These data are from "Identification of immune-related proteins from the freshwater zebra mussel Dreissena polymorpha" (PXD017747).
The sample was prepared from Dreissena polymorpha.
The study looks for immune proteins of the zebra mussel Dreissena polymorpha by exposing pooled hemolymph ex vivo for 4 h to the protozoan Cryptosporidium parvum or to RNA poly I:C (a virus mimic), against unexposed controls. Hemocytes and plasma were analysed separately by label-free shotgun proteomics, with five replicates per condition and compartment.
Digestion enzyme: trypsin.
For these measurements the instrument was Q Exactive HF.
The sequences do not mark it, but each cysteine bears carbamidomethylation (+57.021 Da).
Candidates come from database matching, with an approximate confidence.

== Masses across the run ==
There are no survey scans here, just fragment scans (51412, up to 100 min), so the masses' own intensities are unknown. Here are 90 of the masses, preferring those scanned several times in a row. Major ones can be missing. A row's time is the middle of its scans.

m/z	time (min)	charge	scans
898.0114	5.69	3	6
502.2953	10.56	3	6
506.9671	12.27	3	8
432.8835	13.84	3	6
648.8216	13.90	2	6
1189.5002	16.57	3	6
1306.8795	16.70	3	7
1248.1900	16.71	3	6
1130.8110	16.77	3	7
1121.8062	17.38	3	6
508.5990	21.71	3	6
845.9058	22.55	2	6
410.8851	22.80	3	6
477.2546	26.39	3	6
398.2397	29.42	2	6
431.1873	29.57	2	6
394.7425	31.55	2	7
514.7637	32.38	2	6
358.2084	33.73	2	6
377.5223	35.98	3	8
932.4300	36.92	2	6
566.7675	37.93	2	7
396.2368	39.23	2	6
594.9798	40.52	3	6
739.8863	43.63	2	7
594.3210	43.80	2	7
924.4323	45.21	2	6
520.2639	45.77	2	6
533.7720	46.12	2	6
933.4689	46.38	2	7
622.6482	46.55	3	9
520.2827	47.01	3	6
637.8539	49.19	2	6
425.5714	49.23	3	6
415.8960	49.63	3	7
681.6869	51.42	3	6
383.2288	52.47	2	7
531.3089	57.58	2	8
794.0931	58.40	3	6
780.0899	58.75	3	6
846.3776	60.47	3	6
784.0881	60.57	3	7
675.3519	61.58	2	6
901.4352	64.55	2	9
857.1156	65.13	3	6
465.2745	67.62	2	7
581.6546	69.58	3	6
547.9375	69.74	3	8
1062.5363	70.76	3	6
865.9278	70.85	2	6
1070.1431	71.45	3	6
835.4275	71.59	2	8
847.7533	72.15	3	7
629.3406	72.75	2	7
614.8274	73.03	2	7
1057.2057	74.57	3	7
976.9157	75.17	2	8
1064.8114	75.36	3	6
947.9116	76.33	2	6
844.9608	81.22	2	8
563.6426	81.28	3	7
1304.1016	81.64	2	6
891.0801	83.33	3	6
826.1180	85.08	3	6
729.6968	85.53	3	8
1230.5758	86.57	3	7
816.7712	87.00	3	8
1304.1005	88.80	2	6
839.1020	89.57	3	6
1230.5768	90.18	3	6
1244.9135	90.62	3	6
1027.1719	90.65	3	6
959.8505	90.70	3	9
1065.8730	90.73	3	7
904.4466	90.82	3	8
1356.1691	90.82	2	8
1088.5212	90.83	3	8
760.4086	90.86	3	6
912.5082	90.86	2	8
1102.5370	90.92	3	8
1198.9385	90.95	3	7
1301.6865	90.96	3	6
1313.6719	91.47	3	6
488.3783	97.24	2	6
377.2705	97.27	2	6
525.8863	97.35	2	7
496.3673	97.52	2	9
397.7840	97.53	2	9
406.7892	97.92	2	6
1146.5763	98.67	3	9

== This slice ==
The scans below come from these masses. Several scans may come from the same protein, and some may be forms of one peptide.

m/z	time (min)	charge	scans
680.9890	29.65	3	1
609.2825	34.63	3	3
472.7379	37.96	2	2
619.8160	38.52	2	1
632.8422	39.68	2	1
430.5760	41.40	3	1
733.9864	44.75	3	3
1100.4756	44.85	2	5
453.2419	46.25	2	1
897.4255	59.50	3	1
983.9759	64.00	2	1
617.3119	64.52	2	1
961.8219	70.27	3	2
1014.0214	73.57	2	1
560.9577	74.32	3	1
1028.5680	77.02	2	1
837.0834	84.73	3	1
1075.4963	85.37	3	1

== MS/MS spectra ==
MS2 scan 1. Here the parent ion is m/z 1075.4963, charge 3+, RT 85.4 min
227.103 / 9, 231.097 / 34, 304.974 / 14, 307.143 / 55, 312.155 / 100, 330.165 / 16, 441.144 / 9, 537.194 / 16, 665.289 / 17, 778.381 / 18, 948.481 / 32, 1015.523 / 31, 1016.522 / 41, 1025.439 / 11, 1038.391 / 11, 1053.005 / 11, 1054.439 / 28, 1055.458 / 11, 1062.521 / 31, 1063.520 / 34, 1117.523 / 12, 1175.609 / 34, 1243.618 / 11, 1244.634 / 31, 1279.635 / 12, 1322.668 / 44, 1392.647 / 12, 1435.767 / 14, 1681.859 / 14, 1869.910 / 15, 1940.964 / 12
What each peak is: 307.143: y2 +CK, 537.194: y4 +DD, 665.289: y5 +K, 778.381: y6 +L, 948.481: y8 +GL, 1062.521: y9 +N, 1175.609: y10 +L, 1322.668: y11 +F, 1435.767: y12 +L, 1681.859: y14 +MD, 1869.910: y16 +ST, 1940.964: y17 +A, 330.165: b3 +VTE, 312.155: b3-H2O, 231.097: int. TE, 1063.520: y9 13C
Candidate sequences:
1) VTELSGCNMEYASTMDLFLNGLLKDDCK (confidence 90%)

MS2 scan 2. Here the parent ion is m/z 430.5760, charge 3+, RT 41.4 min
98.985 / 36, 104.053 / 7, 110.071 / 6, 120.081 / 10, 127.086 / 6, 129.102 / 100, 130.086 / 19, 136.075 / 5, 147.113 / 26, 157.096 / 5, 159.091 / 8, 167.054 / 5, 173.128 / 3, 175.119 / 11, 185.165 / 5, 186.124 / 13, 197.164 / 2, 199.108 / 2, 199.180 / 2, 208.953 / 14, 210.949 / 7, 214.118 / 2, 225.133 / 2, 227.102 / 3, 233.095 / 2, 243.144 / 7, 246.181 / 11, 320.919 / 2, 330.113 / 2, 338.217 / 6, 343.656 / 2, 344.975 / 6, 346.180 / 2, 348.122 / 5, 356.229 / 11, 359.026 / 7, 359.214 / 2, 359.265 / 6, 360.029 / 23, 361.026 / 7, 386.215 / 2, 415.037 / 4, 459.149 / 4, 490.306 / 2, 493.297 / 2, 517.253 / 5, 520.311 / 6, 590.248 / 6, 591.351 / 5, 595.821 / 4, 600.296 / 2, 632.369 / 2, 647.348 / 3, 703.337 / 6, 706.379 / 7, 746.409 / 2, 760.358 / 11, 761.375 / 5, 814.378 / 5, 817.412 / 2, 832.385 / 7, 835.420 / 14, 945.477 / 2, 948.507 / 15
What each peak is: 147.113: y1 +K, 246.181: y2 +V, 359.265: y3 +L, 490.306: y4 +M, 591.351: y5 +T, 706.379: y6 +D, 835.420: y7 +E, 948.507: y8 +L, 595.821: y11++ +GGK, 157.096: b2 +VG, 214.118: b3 +G, 130.086: y1-NH3, 817.412: y7-H2O, 129.102: a2, 186.124: a3, 233.095: int. TM, 243.144: int. GGK, 330.113: int. DTM-H2O, 346.180: int. TML, 348.122: int. DTM, 356.229: int. GGKL, 104.053: imm(M)
Candidate sequences:
1) VGGKLEDTMLVK (confidence 99%)

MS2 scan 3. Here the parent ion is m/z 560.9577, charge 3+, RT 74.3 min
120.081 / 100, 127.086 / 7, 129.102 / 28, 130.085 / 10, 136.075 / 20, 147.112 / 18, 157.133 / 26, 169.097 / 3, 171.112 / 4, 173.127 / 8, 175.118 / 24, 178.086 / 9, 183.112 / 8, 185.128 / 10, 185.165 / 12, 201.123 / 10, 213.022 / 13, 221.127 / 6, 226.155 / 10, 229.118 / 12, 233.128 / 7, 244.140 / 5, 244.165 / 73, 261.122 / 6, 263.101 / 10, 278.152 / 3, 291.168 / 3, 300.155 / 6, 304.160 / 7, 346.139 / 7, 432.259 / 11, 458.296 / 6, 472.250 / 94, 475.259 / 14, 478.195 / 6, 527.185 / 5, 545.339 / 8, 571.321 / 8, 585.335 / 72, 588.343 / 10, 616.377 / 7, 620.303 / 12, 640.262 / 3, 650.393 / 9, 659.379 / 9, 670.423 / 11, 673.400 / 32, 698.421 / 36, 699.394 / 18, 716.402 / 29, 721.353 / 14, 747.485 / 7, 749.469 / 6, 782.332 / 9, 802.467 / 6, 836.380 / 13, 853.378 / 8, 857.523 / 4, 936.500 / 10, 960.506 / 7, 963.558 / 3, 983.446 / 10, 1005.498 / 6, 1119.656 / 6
What each peak is: 147.112: y1 +K, 244.165: y2 +P, 620.303: y5 +FND, 721.353: y6 +T, 836.380: y7 +D, 983.446: y8 +F, 244.140: b2 +SR, 472.250: b4 +LD, 585.335: b5 +I, 698.421: b6 +I, 960.506: b8 +FD, 129.102: y1-H2O, 130.085: y1-NH3, 226.155: y2-H2O, 670.423: a6, 201.123: int. LD-CO, 229.118: int. LD, 263.101: int. FD, 478.195: int. DTFN, 120.081: imm(F)
Candidate sequences:
1) SRLDIIFDTFNDPK (confidence 99%)

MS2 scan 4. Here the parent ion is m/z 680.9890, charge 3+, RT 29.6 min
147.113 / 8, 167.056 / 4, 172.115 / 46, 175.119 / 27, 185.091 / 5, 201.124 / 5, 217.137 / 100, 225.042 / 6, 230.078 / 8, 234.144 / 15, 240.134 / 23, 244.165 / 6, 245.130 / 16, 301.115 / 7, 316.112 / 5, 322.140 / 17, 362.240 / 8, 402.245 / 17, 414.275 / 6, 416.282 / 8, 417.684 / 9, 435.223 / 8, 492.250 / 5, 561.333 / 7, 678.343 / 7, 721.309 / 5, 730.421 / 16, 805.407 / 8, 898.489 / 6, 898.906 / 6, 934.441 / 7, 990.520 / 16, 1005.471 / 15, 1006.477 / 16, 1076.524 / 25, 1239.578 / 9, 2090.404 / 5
What each peak is: 147.113: y1 +K, 234.144: y2 +S, 362.240: y3 +K, 561.333: y5 +AQ, 805.407: y7 +DE, 934.441: y8 +E, 1005.471: y9 +A, 1076.524: y10 +A, 1239.578: y11 +Y, 898.906: y16++, 245.130: b2 +MI, 217.137: a2, 230.078: int. ND, 301.115: int. NDA, 316.112: int. DAE, 1006.477: y9 13C
Candidate sequences:
1) MINDAEKYAAEDEAQKSK (confidence 99%)

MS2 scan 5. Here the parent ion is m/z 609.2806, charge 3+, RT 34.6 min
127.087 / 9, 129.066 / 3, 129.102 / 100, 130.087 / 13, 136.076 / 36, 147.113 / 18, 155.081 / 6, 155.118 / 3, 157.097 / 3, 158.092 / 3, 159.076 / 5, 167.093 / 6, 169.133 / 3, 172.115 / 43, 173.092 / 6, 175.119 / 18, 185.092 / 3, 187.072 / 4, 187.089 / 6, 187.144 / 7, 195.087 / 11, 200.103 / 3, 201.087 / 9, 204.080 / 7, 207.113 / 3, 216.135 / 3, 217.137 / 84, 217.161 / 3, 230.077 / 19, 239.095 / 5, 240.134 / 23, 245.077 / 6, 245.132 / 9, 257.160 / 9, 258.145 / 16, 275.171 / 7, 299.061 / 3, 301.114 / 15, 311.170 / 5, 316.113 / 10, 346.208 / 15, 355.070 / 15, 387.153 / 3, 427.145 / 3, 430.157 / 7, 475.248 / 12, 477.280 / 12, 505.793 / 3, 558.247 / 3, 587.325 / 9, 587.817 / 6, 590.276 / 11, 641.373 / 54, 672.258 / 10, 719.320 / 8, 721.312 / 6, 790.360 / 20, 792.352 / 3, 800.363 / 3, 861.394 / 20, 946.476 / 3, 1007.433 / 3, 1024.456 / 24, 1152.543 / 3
Compared with scan 4, this peptide measures about 215.13 Da lighter. Recurring here: that scan's b2 and y1. Shifted by that mass: that scan's y5 to 346.208 (y3 here), y7 to 590.276 (y5 here), y8 to 719.320 (y6 here), y9 to 790.360 (y7 here), y10 to 861.394 (y8 here).
What each peak is: 147.113: y1 +K, 275.171: y2 +Q, 346.208: y3 +A, 475.248: y4 +E, 590.276: y5 +D, 719.320: y6 +E, 790.360: y7 +A, 861.394: y8 +A, 1024.456: y9 +Y, 1152.543: y10 +K, 245.132: b2 +MI, 129.102: y1-H2O, 130.087: y1-NH3, 257.160: y2-H2O, 258.145: y2-NH3, 1007.433: y9-NH3, 217.137: a2, 301.114: int. NDA, 316.113: int. DAE, 387.153: int. AAED, 430.157: int. NDAE, 136.076: imm(Y)
Candidate sequences:
1) MINDAEKYAAEDEAQK (confidence 99%)

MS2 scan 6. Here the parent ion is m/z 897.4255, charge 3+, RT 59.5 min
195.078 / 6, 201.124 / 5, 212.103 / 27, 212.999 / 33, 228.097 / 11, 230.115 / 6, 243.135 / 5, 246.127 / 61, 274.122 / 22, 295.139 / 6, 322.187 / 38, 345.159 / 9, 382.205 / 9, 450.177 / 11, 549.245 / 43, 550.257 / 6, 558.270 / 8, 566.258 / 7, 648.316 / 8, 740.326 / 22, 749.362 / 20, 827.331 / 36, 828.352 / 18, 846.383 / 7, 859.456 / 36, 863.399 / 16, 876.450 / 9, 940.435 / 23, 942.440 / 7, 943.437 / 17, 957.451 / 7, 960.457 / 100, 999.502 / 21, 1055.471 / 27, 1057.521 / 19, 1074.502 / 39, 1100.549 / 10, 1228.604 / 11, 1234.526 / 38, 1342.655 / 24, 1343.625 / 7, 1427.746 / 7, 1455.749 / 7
What each peak is: -
Candidate sequences: none found

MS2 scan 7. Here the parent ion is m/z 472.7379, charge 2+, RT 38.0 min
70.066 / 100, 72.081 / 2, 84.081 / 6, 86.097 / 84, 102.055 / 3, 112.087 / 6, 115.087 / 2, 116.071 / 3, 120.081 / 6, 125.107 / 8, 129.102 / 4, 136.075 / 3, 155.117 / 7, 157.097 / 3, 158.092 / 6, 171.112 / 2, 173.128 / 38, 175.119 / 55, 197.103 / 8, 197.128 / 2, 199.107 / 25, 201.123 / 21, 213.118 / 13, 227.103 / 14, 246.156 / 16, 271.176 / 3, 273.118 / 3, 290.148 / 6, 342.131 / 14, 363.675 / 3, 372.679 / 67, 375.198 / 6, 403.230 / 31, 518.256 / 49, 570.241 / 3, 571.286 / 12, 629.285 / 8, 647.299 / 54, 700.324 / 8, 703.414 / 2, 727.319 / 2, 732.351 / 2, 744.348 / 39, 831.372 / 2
What each peak is: 175.119: y1 +R, 290.148: y2 +D, 403.230: y3 +I, 518.256: y4 +D, 647.299: y5 +E, 744.348: y6 +P, 372.679: y6++, 201.123: b2 +LS, 158.092: y1-NH3, 273.118: y2-NH3, 629.285: y5-H2O, 727.319: y6-NH3, 363.675: y6-H2O++, 173.128: a2, 199.107: int. PE-CO, 227.103: int. PE, 342.131: int. PED, 570.241: int. PEDID, 70.066: imm(P), 86.097: imm(L/I), 102.055: imm(E), 112.087: imm(R-NH3)
Candidate sequences:
1) LSPEDIDR (confidence 99%)

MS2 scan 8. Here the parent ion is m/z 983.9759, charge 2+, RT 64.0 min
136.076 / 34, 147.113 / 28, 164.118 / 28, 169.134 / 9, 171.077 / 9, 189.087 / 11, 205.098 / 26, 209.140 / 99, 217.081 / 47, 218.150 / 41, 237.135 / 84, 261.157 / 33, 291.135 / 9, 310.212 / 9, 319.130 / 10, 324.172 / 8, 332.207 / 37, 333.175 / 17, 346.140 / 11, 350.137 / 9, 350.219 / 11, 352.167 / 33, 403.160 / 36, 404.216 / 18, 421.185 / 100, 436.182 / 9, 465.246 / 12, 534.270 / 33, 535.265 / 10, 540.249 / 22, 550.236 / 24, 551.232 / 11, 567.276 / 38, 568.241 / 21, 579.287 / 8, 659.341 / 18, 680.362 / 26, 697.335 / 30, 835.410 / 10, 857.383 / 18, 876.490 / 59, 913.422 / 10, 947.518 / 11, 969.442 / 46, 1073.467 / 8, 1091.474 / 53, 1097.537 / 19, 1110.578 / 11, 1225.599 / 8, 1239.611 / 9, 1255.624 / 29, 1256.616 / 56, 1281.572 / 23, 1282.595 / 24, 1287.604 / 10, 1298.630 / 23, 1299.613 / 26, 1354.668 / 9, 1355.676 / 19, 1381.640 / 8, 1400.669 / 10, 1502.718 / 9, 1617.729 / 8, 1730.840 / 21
What each peak is: 147.113: y1 +K, 218.150: y2 +A, 333.175: y3 +D, 404.216: y4 +A, 567.276: y5 +Y, 680.362: y6 +L, 876.490: y8 +PV, 947.518: y9 +A, 1110.578: y10 +Y, 1225.599: y11 +D, 1502.718: y13 +NY, 1617.729: y14 +D, 1730.840: y15 +L, 237.135: b2 +HV, 350.219: b3 +L, 465.246: b4 +D, 579.287: b5 +N, 857.383: b7 +YD, 1091.474: b9 +YA, 1287.604: b11 +PV, 1400.669: b12 +L, 332.207: b3-H2O, 1073.467: b9-H2O, 209.140: a2, 310.212: int. PVL, 350.137: int. DYA, 659.341: int. PVLYAD, 136.076: imm(Y)
Candidate sequences:
1) HVLDNYDYAPVLYADAK (confidence 90%)

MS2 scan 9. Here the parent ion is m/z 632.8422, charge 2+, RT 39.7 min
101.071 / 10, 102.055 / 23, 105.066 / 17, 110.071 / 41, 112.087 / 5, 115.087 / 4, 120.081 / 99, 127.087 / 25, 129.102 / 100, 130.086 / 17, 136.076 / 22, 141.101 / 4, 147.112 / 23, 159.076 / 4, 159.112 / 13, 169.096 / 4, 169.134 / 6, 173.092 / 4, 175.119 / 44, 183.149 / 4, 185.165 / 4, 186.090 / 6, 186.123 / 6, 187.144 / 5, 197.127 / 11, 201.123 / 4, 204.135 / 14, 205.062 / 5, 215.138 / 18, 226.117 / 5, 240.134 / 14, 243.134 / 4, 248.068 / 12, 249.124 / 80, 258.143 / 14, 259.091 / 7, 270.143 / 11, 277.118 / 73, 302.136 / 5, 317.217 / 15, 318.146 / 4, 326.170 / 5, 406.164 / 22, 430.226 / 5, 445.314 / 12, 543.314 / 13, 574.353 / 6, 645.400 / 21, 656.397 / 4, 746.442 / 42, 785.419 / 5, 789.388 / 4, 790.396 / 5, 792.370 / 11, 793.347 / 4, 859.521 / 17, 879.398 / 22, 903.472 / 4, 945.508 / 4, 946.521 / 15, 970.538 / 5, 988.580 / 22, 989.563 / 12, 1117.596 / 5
What each peak is: 147.112: y1 +K, 204.135: y2 +G, 317.217: y3 +L, 445.314: y4 +K, 574.353: y5 +E, 645.400: y6 +A, 746.442: y7 +T, 859.521: y8 +L, 988.580: y9 +E, 1117.596: y10 +E, 277.118: b2 +FE, 406.164: b3 +E, 129.102: y1-H2O, 130.086: y1-NH3, 186.123: y2-H2O, 970.538: y9-H2O, 249.124: a2, 173.092: int. TA, 187.144: int. LT-CO, 197.127: int. LT-H2O, 215.138: int. LT, 240.134: int. EK-H2O, 243.134: int. EL, 258.143: int. EK, 259.091: int. EE, 302.136: int. TAE, 102.055: imm(E), 120.081: imm(F)
Candidate sequences:
1) FEELTAEKLGK (confidence 99%)

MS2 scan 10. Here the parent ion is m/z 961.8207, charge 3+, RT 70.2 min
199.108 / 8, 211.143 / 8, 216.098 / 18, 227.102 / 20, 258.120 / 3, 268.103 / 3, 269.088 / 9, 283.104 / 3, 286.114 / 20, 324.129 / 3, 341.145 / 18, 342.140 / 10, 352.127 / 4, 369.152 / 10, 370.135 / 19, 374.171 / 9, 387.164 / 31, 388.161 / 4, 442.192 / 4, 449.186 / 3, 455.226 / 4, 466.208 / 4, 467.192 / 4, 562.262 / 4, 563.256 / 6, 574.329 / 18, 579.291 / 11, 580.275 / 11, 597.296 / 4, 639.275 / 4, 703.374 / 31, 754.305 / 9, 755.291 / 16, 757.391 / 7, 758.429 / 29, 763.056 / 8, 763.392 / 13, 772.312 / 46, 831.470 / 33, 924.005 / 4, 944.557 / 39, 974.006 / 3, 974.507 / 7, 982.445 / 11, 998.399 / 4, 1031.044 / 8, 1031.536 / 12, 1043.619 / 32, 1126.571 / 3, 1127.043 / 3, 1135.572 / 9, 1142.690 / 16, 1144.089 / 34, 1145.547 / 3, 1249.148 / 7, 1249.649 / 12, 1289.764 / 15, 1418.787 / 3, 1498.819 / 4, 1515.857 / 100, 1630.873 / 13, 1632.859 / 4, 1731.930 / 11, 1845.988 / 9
What each peak is: -
Candidate sequences: no reliable match

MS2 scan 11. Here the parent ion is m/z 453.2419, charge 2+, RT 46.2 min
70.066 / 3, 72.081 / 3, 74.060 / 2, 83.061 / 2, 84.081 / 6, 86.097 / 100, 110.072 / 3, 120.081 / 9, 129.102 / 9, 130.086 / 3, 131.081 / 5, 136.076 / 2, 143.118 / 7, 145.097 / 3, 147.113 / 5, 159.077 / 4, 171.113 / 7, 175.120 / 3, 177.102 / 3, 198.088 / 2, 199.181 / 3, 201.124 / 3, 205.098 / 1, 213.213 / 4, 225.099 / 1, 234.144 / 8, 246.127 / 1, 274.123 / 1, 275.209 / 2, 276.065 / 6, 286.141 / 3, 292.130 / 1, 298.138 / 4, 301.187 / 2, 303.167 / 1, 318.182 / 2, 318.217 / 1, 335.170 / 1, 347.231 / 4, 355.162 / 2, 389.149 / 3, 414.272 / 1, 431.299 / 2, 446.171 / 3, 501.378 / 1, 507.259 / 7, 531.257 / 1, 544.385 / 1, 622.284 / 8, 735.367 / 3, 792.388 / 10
What each peak is: 147.113: y1 +K, 234.144: y2 +S, 347.231: y3 +L, 507.259: y4 +C, 622.284: y5 +D, 735.367: y6 +I, 792.388: y7 +G, 171.113: b2 +LG, 129.102: y1-H2O, 130.086: y1-NH3, 143.118: a2, 201.124: int. LS, 246.127: int. CL-CO, 274.123: int. CL, 276.065: int. DC, 286.141: int. GID, 389.149: int. IDC, 446.171: int. GIDC, 84.081: imm(K-NH3), 86.097: imm(L/I)
Candidate sequences:
1) LGIDCLSK (confidence 99%)

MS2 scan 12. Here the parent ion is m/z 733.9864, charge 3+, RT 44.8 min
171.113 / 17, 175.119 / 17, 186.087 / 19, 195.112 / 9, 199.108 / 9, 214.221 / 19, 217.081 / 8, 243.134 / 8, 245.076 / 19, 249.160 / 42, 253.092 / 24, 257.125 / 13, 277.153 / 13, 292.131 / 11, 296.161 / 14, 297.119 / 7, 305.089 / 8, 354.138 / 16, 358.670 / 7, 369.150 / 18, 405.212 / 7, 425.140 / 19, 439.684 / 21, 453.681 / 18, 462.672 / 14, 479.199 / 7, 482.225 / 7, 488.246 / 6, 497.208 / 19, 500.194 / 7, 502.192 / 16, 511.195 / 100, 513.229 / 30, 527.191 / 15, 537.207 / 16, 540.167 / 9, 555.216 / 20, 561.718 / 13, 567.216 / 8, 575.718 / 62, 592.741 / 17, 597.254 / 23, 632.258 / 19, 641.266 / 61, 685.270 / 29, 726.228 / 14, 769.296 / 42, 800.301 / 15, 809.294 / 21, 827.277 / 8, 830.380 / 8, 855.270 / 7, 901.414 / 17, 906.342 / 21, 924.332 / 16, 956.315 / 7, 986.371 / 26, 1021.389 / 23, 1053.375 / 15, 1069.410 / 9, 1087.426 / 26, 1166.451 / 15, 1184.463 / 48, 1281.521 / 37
What each peak is: 513.229: y4, 685.270: y6 +GD, 800.301: y7 +D, 986.371: y9 +GE, 1087.426: y10 +T, 1184.463: y11 +P, 592.741: y11++, 1281.521: y12 +P, 641.266: y12++, 277.153: b2 +LY, 405.212: b3 +Q, 243.134: y2-H2O, 1069.410: y10-H2O, 1166.451: y11-H2O, 632.258: y12-H2O++, 830.380: b10-H2O, 901.414: b11-H2O, 249.160: a2, 186.087: int. GAG, 257.125: int. QGA, 296.161: int. PPT, 425.140: int. DGDH, 482.225: int. PPTGE, 500.194: int. PTGED, 597.254: int. PPTGED
Candidate sequences:
1) LYQGAGGSGGAPPTGEDGDHDEL (confidence 90%)

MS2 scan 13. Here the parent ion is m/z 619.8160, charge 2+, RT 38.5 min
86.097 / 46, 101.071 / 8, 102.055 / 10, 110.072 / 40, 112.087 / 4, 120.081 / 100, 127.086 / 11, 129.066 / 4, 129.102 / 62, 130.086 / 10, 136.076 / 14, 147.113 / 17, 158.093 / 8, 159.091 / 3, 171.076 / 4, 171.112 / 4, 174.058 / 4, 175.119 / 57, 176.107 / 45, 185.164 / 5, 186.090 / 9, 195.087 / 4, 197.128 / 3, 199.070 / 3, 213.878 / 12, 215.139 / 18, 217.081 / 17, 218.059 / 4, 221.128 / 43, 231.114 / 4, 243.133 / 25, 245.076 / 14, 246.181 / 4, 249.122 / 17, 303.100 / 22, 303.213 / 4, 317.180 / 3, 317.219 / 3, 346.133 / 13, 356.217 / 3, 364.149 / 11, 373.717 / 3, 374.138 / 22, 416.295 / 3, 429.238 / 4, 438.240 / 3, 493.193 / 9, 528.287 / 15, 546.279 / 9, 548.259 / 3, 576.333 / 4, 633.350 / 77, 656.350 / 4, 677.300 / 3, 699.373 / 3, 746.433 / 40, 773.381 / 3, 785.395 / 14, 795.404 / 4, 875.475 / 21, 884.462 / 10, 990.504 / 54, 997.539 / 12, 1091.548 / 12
What each peak is: 175.119: y1 +R, 303.213: y2 +K, 416.295: y3 +I, 576.333: y4 +C, 633.350: y5 +G, 317.180: y5++, 746.433: y6 +L, 373.717: y6++, 875.475: y7 +E, 438.240: y7++, 990.504: y8 +D, 1091.548: y9 +T, 546.279: y9++, 249.122: b2 +FT, 364.149: b3 +D, 493.193: b4 +E, 158.093: y1-NH3, 429.238: y7-H2O++, 231.114: b2-H2O, 221.128: a2, 171.112: int. LG, 199.070: int. TD-H2O, 215.139: int. EL-CO, 217.081: int. TD, 218.059: int. GC, 243.133: int. EL, 245.076: int. DE, 86.097: imm(L/I), 102.055: imm(E), 112.087: imm(R-NH3), 120.081: imm(F)
Candidate sequences:
1) FTDELGCIKR (confidence 99%)

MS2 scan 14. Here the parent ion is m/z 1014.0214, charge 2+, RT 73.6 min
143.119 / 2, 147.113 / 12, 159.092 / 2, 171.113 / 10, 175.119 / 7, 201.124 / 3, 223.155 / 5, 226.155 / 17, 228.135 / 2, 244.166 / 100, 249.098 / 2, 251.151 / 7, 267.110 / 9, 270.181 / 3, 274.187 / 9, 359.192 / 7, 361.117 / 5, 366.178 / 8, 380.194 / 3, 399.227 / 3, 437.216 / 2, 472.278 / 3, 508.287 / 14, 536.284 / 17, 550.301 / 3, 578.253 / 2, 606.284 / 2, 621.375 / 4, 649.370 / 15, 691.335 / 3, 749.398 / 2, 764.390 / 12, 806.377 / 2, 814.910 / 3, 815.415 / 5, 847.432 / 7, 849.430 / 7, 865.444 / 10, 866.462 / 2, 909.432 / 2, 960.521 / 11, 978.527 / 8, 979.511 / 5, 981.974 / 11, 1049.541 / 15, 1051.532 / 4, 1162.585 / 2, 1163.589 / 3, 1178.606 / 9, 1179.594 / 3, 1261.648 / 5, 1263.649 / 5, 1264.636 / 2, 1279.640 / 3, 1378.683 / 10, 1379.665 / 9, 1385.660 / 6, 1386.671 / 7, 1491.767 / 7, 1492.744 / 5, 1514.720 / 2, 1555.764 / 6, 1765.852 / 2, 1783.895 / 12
What each peak is: 147.113: y1 +K, 244.166: y2 +P, 359.192: y3 +D, 472.278: y4 +I, 849.430: y7 +TFE, 1162.585: y10 +IAE, 1263.649: y11 +T, 1378.683: y12 +D, 1491.767: y13 +L, 814.910: y14++ +H, 171.113: b2 +VA, 270.181: b3 +V, 399.227: b4 +E, 536.284: b5 +H, 649.370: b6 +L, 764.390: b7 +D, 865.444: b8 +T, 978.527: b9 +I, 1178.606: b11 +AE, 1279.640: b12 +T, 1555.764: b14 +FE, 1783.895: b16 +ID, 226.155: y2-H2O, 847.432: b8-H2O, 960.521: b9-H2O, 1261.648: b12-H2O, 1765.852: b16-H2O, 143.119: a2, 508.287: a5, 621.375: a6, 223.155: int. HL-CO, 249.098: int. EH-H2O, 251.151: int. HL, 267.110: int. EH, 366.178: int. VEH, 380.194: int. EHL, 437.216: int. AVEH, 815.415: y14++ 13C, 1163.589: y10 13C
Candidate sequences:
1) VAVEHLDTIAETFEIDPK (confidence 99%)

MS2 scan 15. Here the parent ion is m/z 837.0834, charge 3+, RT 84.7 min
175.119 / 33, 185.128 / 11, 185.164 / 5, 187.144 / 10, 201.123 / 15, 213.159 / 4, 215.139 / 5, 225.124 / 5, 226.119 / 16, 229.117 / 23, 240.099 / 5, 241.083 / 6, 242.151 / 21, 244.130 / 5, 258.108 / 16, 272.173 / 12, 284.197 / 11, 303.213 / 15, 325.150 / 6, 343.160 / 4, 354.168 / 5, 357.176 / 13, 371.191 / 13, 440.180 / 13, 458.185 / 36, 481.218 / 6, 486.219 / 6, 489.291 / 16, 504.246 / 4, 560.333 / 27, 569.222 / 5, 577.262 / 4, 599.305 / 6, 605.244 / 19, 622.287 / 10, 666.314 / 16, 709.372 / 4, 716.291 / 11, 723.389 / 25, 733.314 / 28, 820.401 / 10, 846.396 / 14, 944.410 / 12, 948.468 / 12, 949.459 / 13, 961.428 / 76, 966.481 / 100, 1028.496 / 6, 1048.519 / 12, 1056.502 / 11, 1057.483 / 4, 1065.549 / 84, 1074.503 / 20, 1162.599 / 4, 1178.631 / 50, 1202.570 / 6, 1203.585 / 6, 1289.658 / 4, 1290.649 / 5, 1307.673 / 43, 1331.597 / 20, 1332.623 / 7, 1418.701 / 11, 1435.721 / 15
What each peak is: 175.119: y1 +R, 303.213: y2 +K, 489.291: y3 +W, 560.333: y4 +A, 723.389: y5 +Y, 966.481: y7 +EN, 1065.549: y8 +V, 1178.631: y9 +L, 1307.673: y10 +E, 1435.721: y11 +Q, 343.160: b3 +(+42.01)-GDK, 458.185: b4 +D, 733.314: b6 +FQ, 846.396: b7 +L, 961.428: b8 +D, 481.218: b8++, 1074.503: b9 +L, 1202.570: b10 +Q, 1331.597: b11 +E, 666.314: b11++, 820.401: y6-NH3, 948.468: y7-H2O, 949.459: y7-NH3, 1048.519: y8-NH3, 1289.658: y10-H2O, 1290.649: y10-NH3, 1418.701: y11-NH3, 709.372: y11-H2O++, 325.150: b3-H2O, 440.180: b4-H2O, 716.291: b6-NH3, 944.410: b8-NH3, 1056.502: b9-H2O, 1057.483: b9-NH3, 185.164: int. LV-CO, 201.123: int. LD-CO, 213.159: int. LV, 229.117: int. LD, 240.099: int. QE-H2O, 242.151: int. QL, 244.130: int. DK, 258.108: int. QE, 357.176: int. QLD, 371.191: int. LQE, 486.219: int. DLQE, 504.246: int. DFQL
Candidate sequences:
1) (+42.01)-GDKDFQLDLQELVENYAWKR (confidence 99%)

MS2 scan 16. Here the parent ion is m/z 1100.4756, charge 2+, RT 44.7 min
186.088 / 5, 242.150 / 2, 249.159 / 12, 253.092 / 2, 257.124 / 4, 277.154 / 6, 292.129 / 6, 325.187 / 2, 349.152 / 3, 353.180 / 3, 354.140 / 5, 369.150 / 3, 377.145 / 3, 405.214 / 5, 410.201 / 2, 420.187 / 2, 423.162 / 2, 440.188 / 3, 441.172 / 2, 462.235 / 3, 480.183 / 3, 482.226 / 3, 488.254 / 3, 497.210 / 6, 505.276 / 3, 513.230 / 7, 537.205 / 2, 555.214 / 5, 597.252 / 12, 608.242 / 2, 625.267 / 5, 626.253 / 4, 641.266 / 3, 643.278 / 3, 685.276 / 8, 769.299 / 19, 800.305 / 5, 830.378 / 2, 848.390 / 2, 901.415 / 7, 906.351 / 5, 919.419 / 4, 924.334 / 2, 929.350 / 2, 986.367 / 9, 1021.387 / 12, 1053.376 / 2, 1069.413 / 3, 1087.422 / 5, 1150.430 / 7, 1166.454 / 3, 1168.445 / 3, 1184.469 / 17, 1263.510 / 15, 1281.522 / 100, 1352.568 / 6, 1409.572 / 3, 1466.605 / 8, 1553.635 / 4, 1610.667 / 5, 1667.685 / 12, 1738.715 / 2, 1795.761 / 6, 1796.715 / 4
The same neutral mass as scan 12, at another charge and at about the same time. Shared peaks include scan 12's y4, y6, y7, y9, y10, y11, y12 and y12++.
What each peak is: 513.230: y4, 685.276: y6 +GD, 800.305: y7 +D, 929.350: y8 +E, 986.367: y9 +G, 1087.422: y10 +T, 1184.469: y11 +P, 1281.522: y12 +P, 641.266: y12++, 1352.568: y13 +A, 1409.572: y14 +G, 1466.605: y15 +G, 1553.635: y16 +S, 1610.667: y17 +G, 1667.685: y18 +G, 1738.715: y19 +A, 277.154: b2 +LY, 405.214: b3 +Q, 462.235: b4 +G, 848.390: b10, 919.419: b11 +A, 1069.413: y10-H2O, 1166.454: y11-H2O, 1263.510: y12-H2O, 830.378: b10-H2O, 901.415: b11-H2O, 249.159: a2, 186.088: int. QG, 253.092: int. DH, 257.124: int. QGA, 292.129: int. YQ, 349.152: int. YQG, 353.180: int. PPTG, 420.187: int. YQGA, 482.226: int. PPTGE, 597.252: int. PPTGED
Candidate sequences:
1) LYQGAGGSGGAPPTGEDGDHDEL (confidence 99%)

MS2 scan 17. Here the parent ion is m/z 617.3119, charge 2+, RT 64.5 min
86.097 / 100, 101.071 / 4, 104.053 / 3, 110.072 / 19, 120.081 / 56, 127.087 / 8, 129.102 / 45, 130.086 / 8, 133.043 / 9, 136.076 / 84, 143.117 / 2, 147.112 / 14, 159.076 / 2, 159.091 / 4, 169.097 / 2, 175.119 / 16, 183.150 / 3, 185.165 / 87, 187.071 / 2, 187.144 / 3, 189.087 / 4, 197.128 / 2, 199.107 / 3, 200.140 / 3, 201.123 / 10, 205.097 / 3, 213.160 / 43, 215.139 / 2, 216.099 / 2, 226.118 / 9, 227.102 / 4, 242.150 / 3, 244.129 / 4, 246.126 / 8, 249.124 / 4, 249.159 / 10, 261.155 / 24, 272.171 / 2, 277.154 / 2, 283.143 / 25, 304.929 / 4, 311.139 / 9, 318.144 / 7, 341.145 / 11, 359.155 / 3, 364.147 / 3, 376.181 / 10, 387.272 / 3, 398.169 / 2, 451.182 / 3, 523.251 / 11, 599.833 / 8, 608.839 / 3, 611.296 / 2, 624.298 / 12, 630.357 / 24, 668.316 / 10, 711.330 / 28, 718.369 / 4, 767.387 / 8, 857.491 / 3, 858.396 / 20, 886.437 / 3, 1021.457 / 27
What each peak is: 147.112: y1 +K, 261.155: y2 +N, 376.181: y3 +D, 523.251: y4 +F, 624.298: y5 +T, 711.330: y6 +S, 858.396: y7 +F, 1021.457: y8 +Y, 213.160: b2 +VL, 129.102: y1-H2O, 130.086: y1-NH3, 244.129: y2-NH3, 359.155: y3-NH3, 185.165: a2, 189.087: int. ST, 249.124: int. TF, 249.159: int. LY-CO, 277.154: int. LY, 283.143: int. YF-CO, 311.139: int. YF, 364.147: int. TFD, 398.169: int. YFS, 451.182: int. STFD, 86.097: imm(L/I), 120.081: imm(F), 136.076: imm(Y)
Candidate sequences:
1) VLYFSTFDNK (confidence 99%)

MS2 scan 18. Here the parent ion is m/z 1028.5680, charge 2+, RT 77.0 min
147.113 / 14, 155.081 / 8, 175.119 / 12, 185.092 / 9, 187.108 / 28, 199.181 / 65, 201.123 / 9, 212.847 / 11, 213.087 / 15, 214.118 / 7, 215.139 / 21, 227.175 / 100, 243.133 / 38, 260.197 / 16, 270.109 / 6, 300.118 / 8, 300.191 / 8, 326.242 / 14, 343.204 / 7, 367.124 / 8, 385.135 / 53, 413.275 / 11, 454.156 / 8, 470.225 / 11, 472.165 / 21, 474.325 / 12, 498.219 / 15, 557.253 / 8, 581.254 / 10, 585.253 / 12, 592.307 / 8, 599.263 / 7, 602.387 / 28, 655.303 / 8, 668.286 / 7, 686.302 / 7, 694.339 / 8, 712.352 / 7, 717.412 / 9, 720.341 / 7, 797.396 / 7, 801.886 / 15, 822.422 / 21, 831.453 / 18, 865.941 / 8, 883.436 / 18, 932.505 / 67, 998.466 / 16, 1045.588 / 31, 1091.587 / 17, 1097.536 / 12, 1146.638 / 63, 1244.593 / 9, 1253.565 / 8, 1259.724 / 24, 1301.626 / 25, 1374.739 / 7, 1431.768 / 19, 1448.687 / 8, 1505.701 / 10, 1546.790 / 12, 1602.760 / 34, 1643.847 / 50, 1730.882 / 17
What each peak is: 147.113: y1 +K, 260.197: y2 +L, 474.325: y4 +TI, 602.387: y6 +GA, 717.412: y7 +D, 831.453: y8 +N, 932.505: y9 +T, 1045.588: y10 +I, 1146.638: y11 +T, 1259.724: y12 +I, 1374.739: y13 +D, 1431.768: y14 +G, 1546.790: y15 +D, 1643.847: y16 +P, 822.422: y16++, 1730.882: y17 +S, 865.941: y17++, 227.175: b2 +LL, 326.242: b3 +V, 413.275: b4 +S, 797.396: b8, 199.181: a2, 185.092: int. SP, 187.108: int. VS, 213.087: int. PD, 215.139: int. IT, 270.109: int. PDG, 300.118: int. SPD, 300.191: int. LVS, 385.135: int. PDGD, 498.219: int. PDGDI, 599.263: int. PDGDIT
Candidate sequences:
1) LLVSPDGDITITNDGATILK (confidence 90%)

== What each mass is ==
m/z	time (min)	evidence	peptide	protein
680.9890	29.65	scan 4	MINDAEKYAAEDEAQKSK	Uncharacterized protein (A0A9D4FP92)
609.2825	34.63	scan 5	MINDAEKYAAEDEAQK	Uncharacterized protein (A0A9D4FP92)
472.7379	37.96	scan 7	LSPEDIDR	Uncharacterized protein (A0A9D4FP92)
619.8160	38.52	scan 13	FTDELGCIKR	Uncharacterized protein (A0A9D4GE57)
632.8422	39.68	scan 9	FEELTAEKLGK	T-complex protein 1 subunit epsilon (A0A9D3YRZ6)
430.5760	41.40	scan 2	VGGKLEDTMLVK	T-complex protein 1 subunit epsilon (A0A9D3YRZ6)
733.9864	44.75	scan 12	LYQGAGGSGGAPPTGEDGDHDEL	Uncharacterized protein (A0A9D4FP92)
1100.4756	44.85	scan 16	LYQGAGGSGGAPPTGEDGDHDEL	Uncharacterized protein (A0A9D4FP92)
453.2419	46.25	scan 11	LGIDCLSK	T-complex protein 1 subunit epsilon (A0A9D3YRZ6)
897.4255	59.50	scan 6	not assigned	-
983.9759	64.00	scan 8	HVLDNYDYAPVLYADAK	Uncharacterized protein (A0A9D4HW75)
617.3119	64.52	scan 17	VLYFSTFDNK	Uncharacterized protein (A0A9D4GE57)
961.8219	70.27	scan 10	not assigned	-
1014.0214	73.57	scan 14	VAVEHLDTIAETFEIDPK	T-complex protein 1 subunit epsilon (A0A9D3YRZ6)
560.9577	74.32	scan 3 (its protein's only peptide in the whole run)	SRLDIIFDTFNDPK	Tumor necrosis factor alpha-induced protein 8-like protein (A0A9D4QMV9) (rests on one peptide)
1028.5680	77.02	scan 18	LLVSPDGDITITNDGATILK	T-complex protein 1 subunit epsilon (A0A9D3YRZ6)
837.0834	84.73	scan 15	(+42.01)-GDKDFQLDLQELVENYAWKR	Uncharacterized protein (A0A9D4GE57)
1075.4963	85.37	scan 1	VTELSGCNMEYASTMDLFLNGLLKDDCK	Secreted protein (A0A9D4C560)

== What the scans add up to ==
- Scans 2, 9, 11, 14 and 18: 5 peptides of T-complex protein 1 subunit epsilon (DPMN_078867, A0A9D3YRZ6). These scans cover residues 60-79, 143-160, 215-226, 345-355 and 489-496 of its 541 residues.
- Scans 4, 5, 7, 12 and 16: 4 peptides of Uncharacterized protein (DPMN_156142, A0A9D4FP92). These scans cover residues 593-618 and 694-716 of its 716 residues.
- Scans 13, 15 and 17: 3 peptides of Uncharacterized protein (DPMN_143675, A0A9D4GE57). These scans cover residues 2-31 and 72-81 of its 281 residues.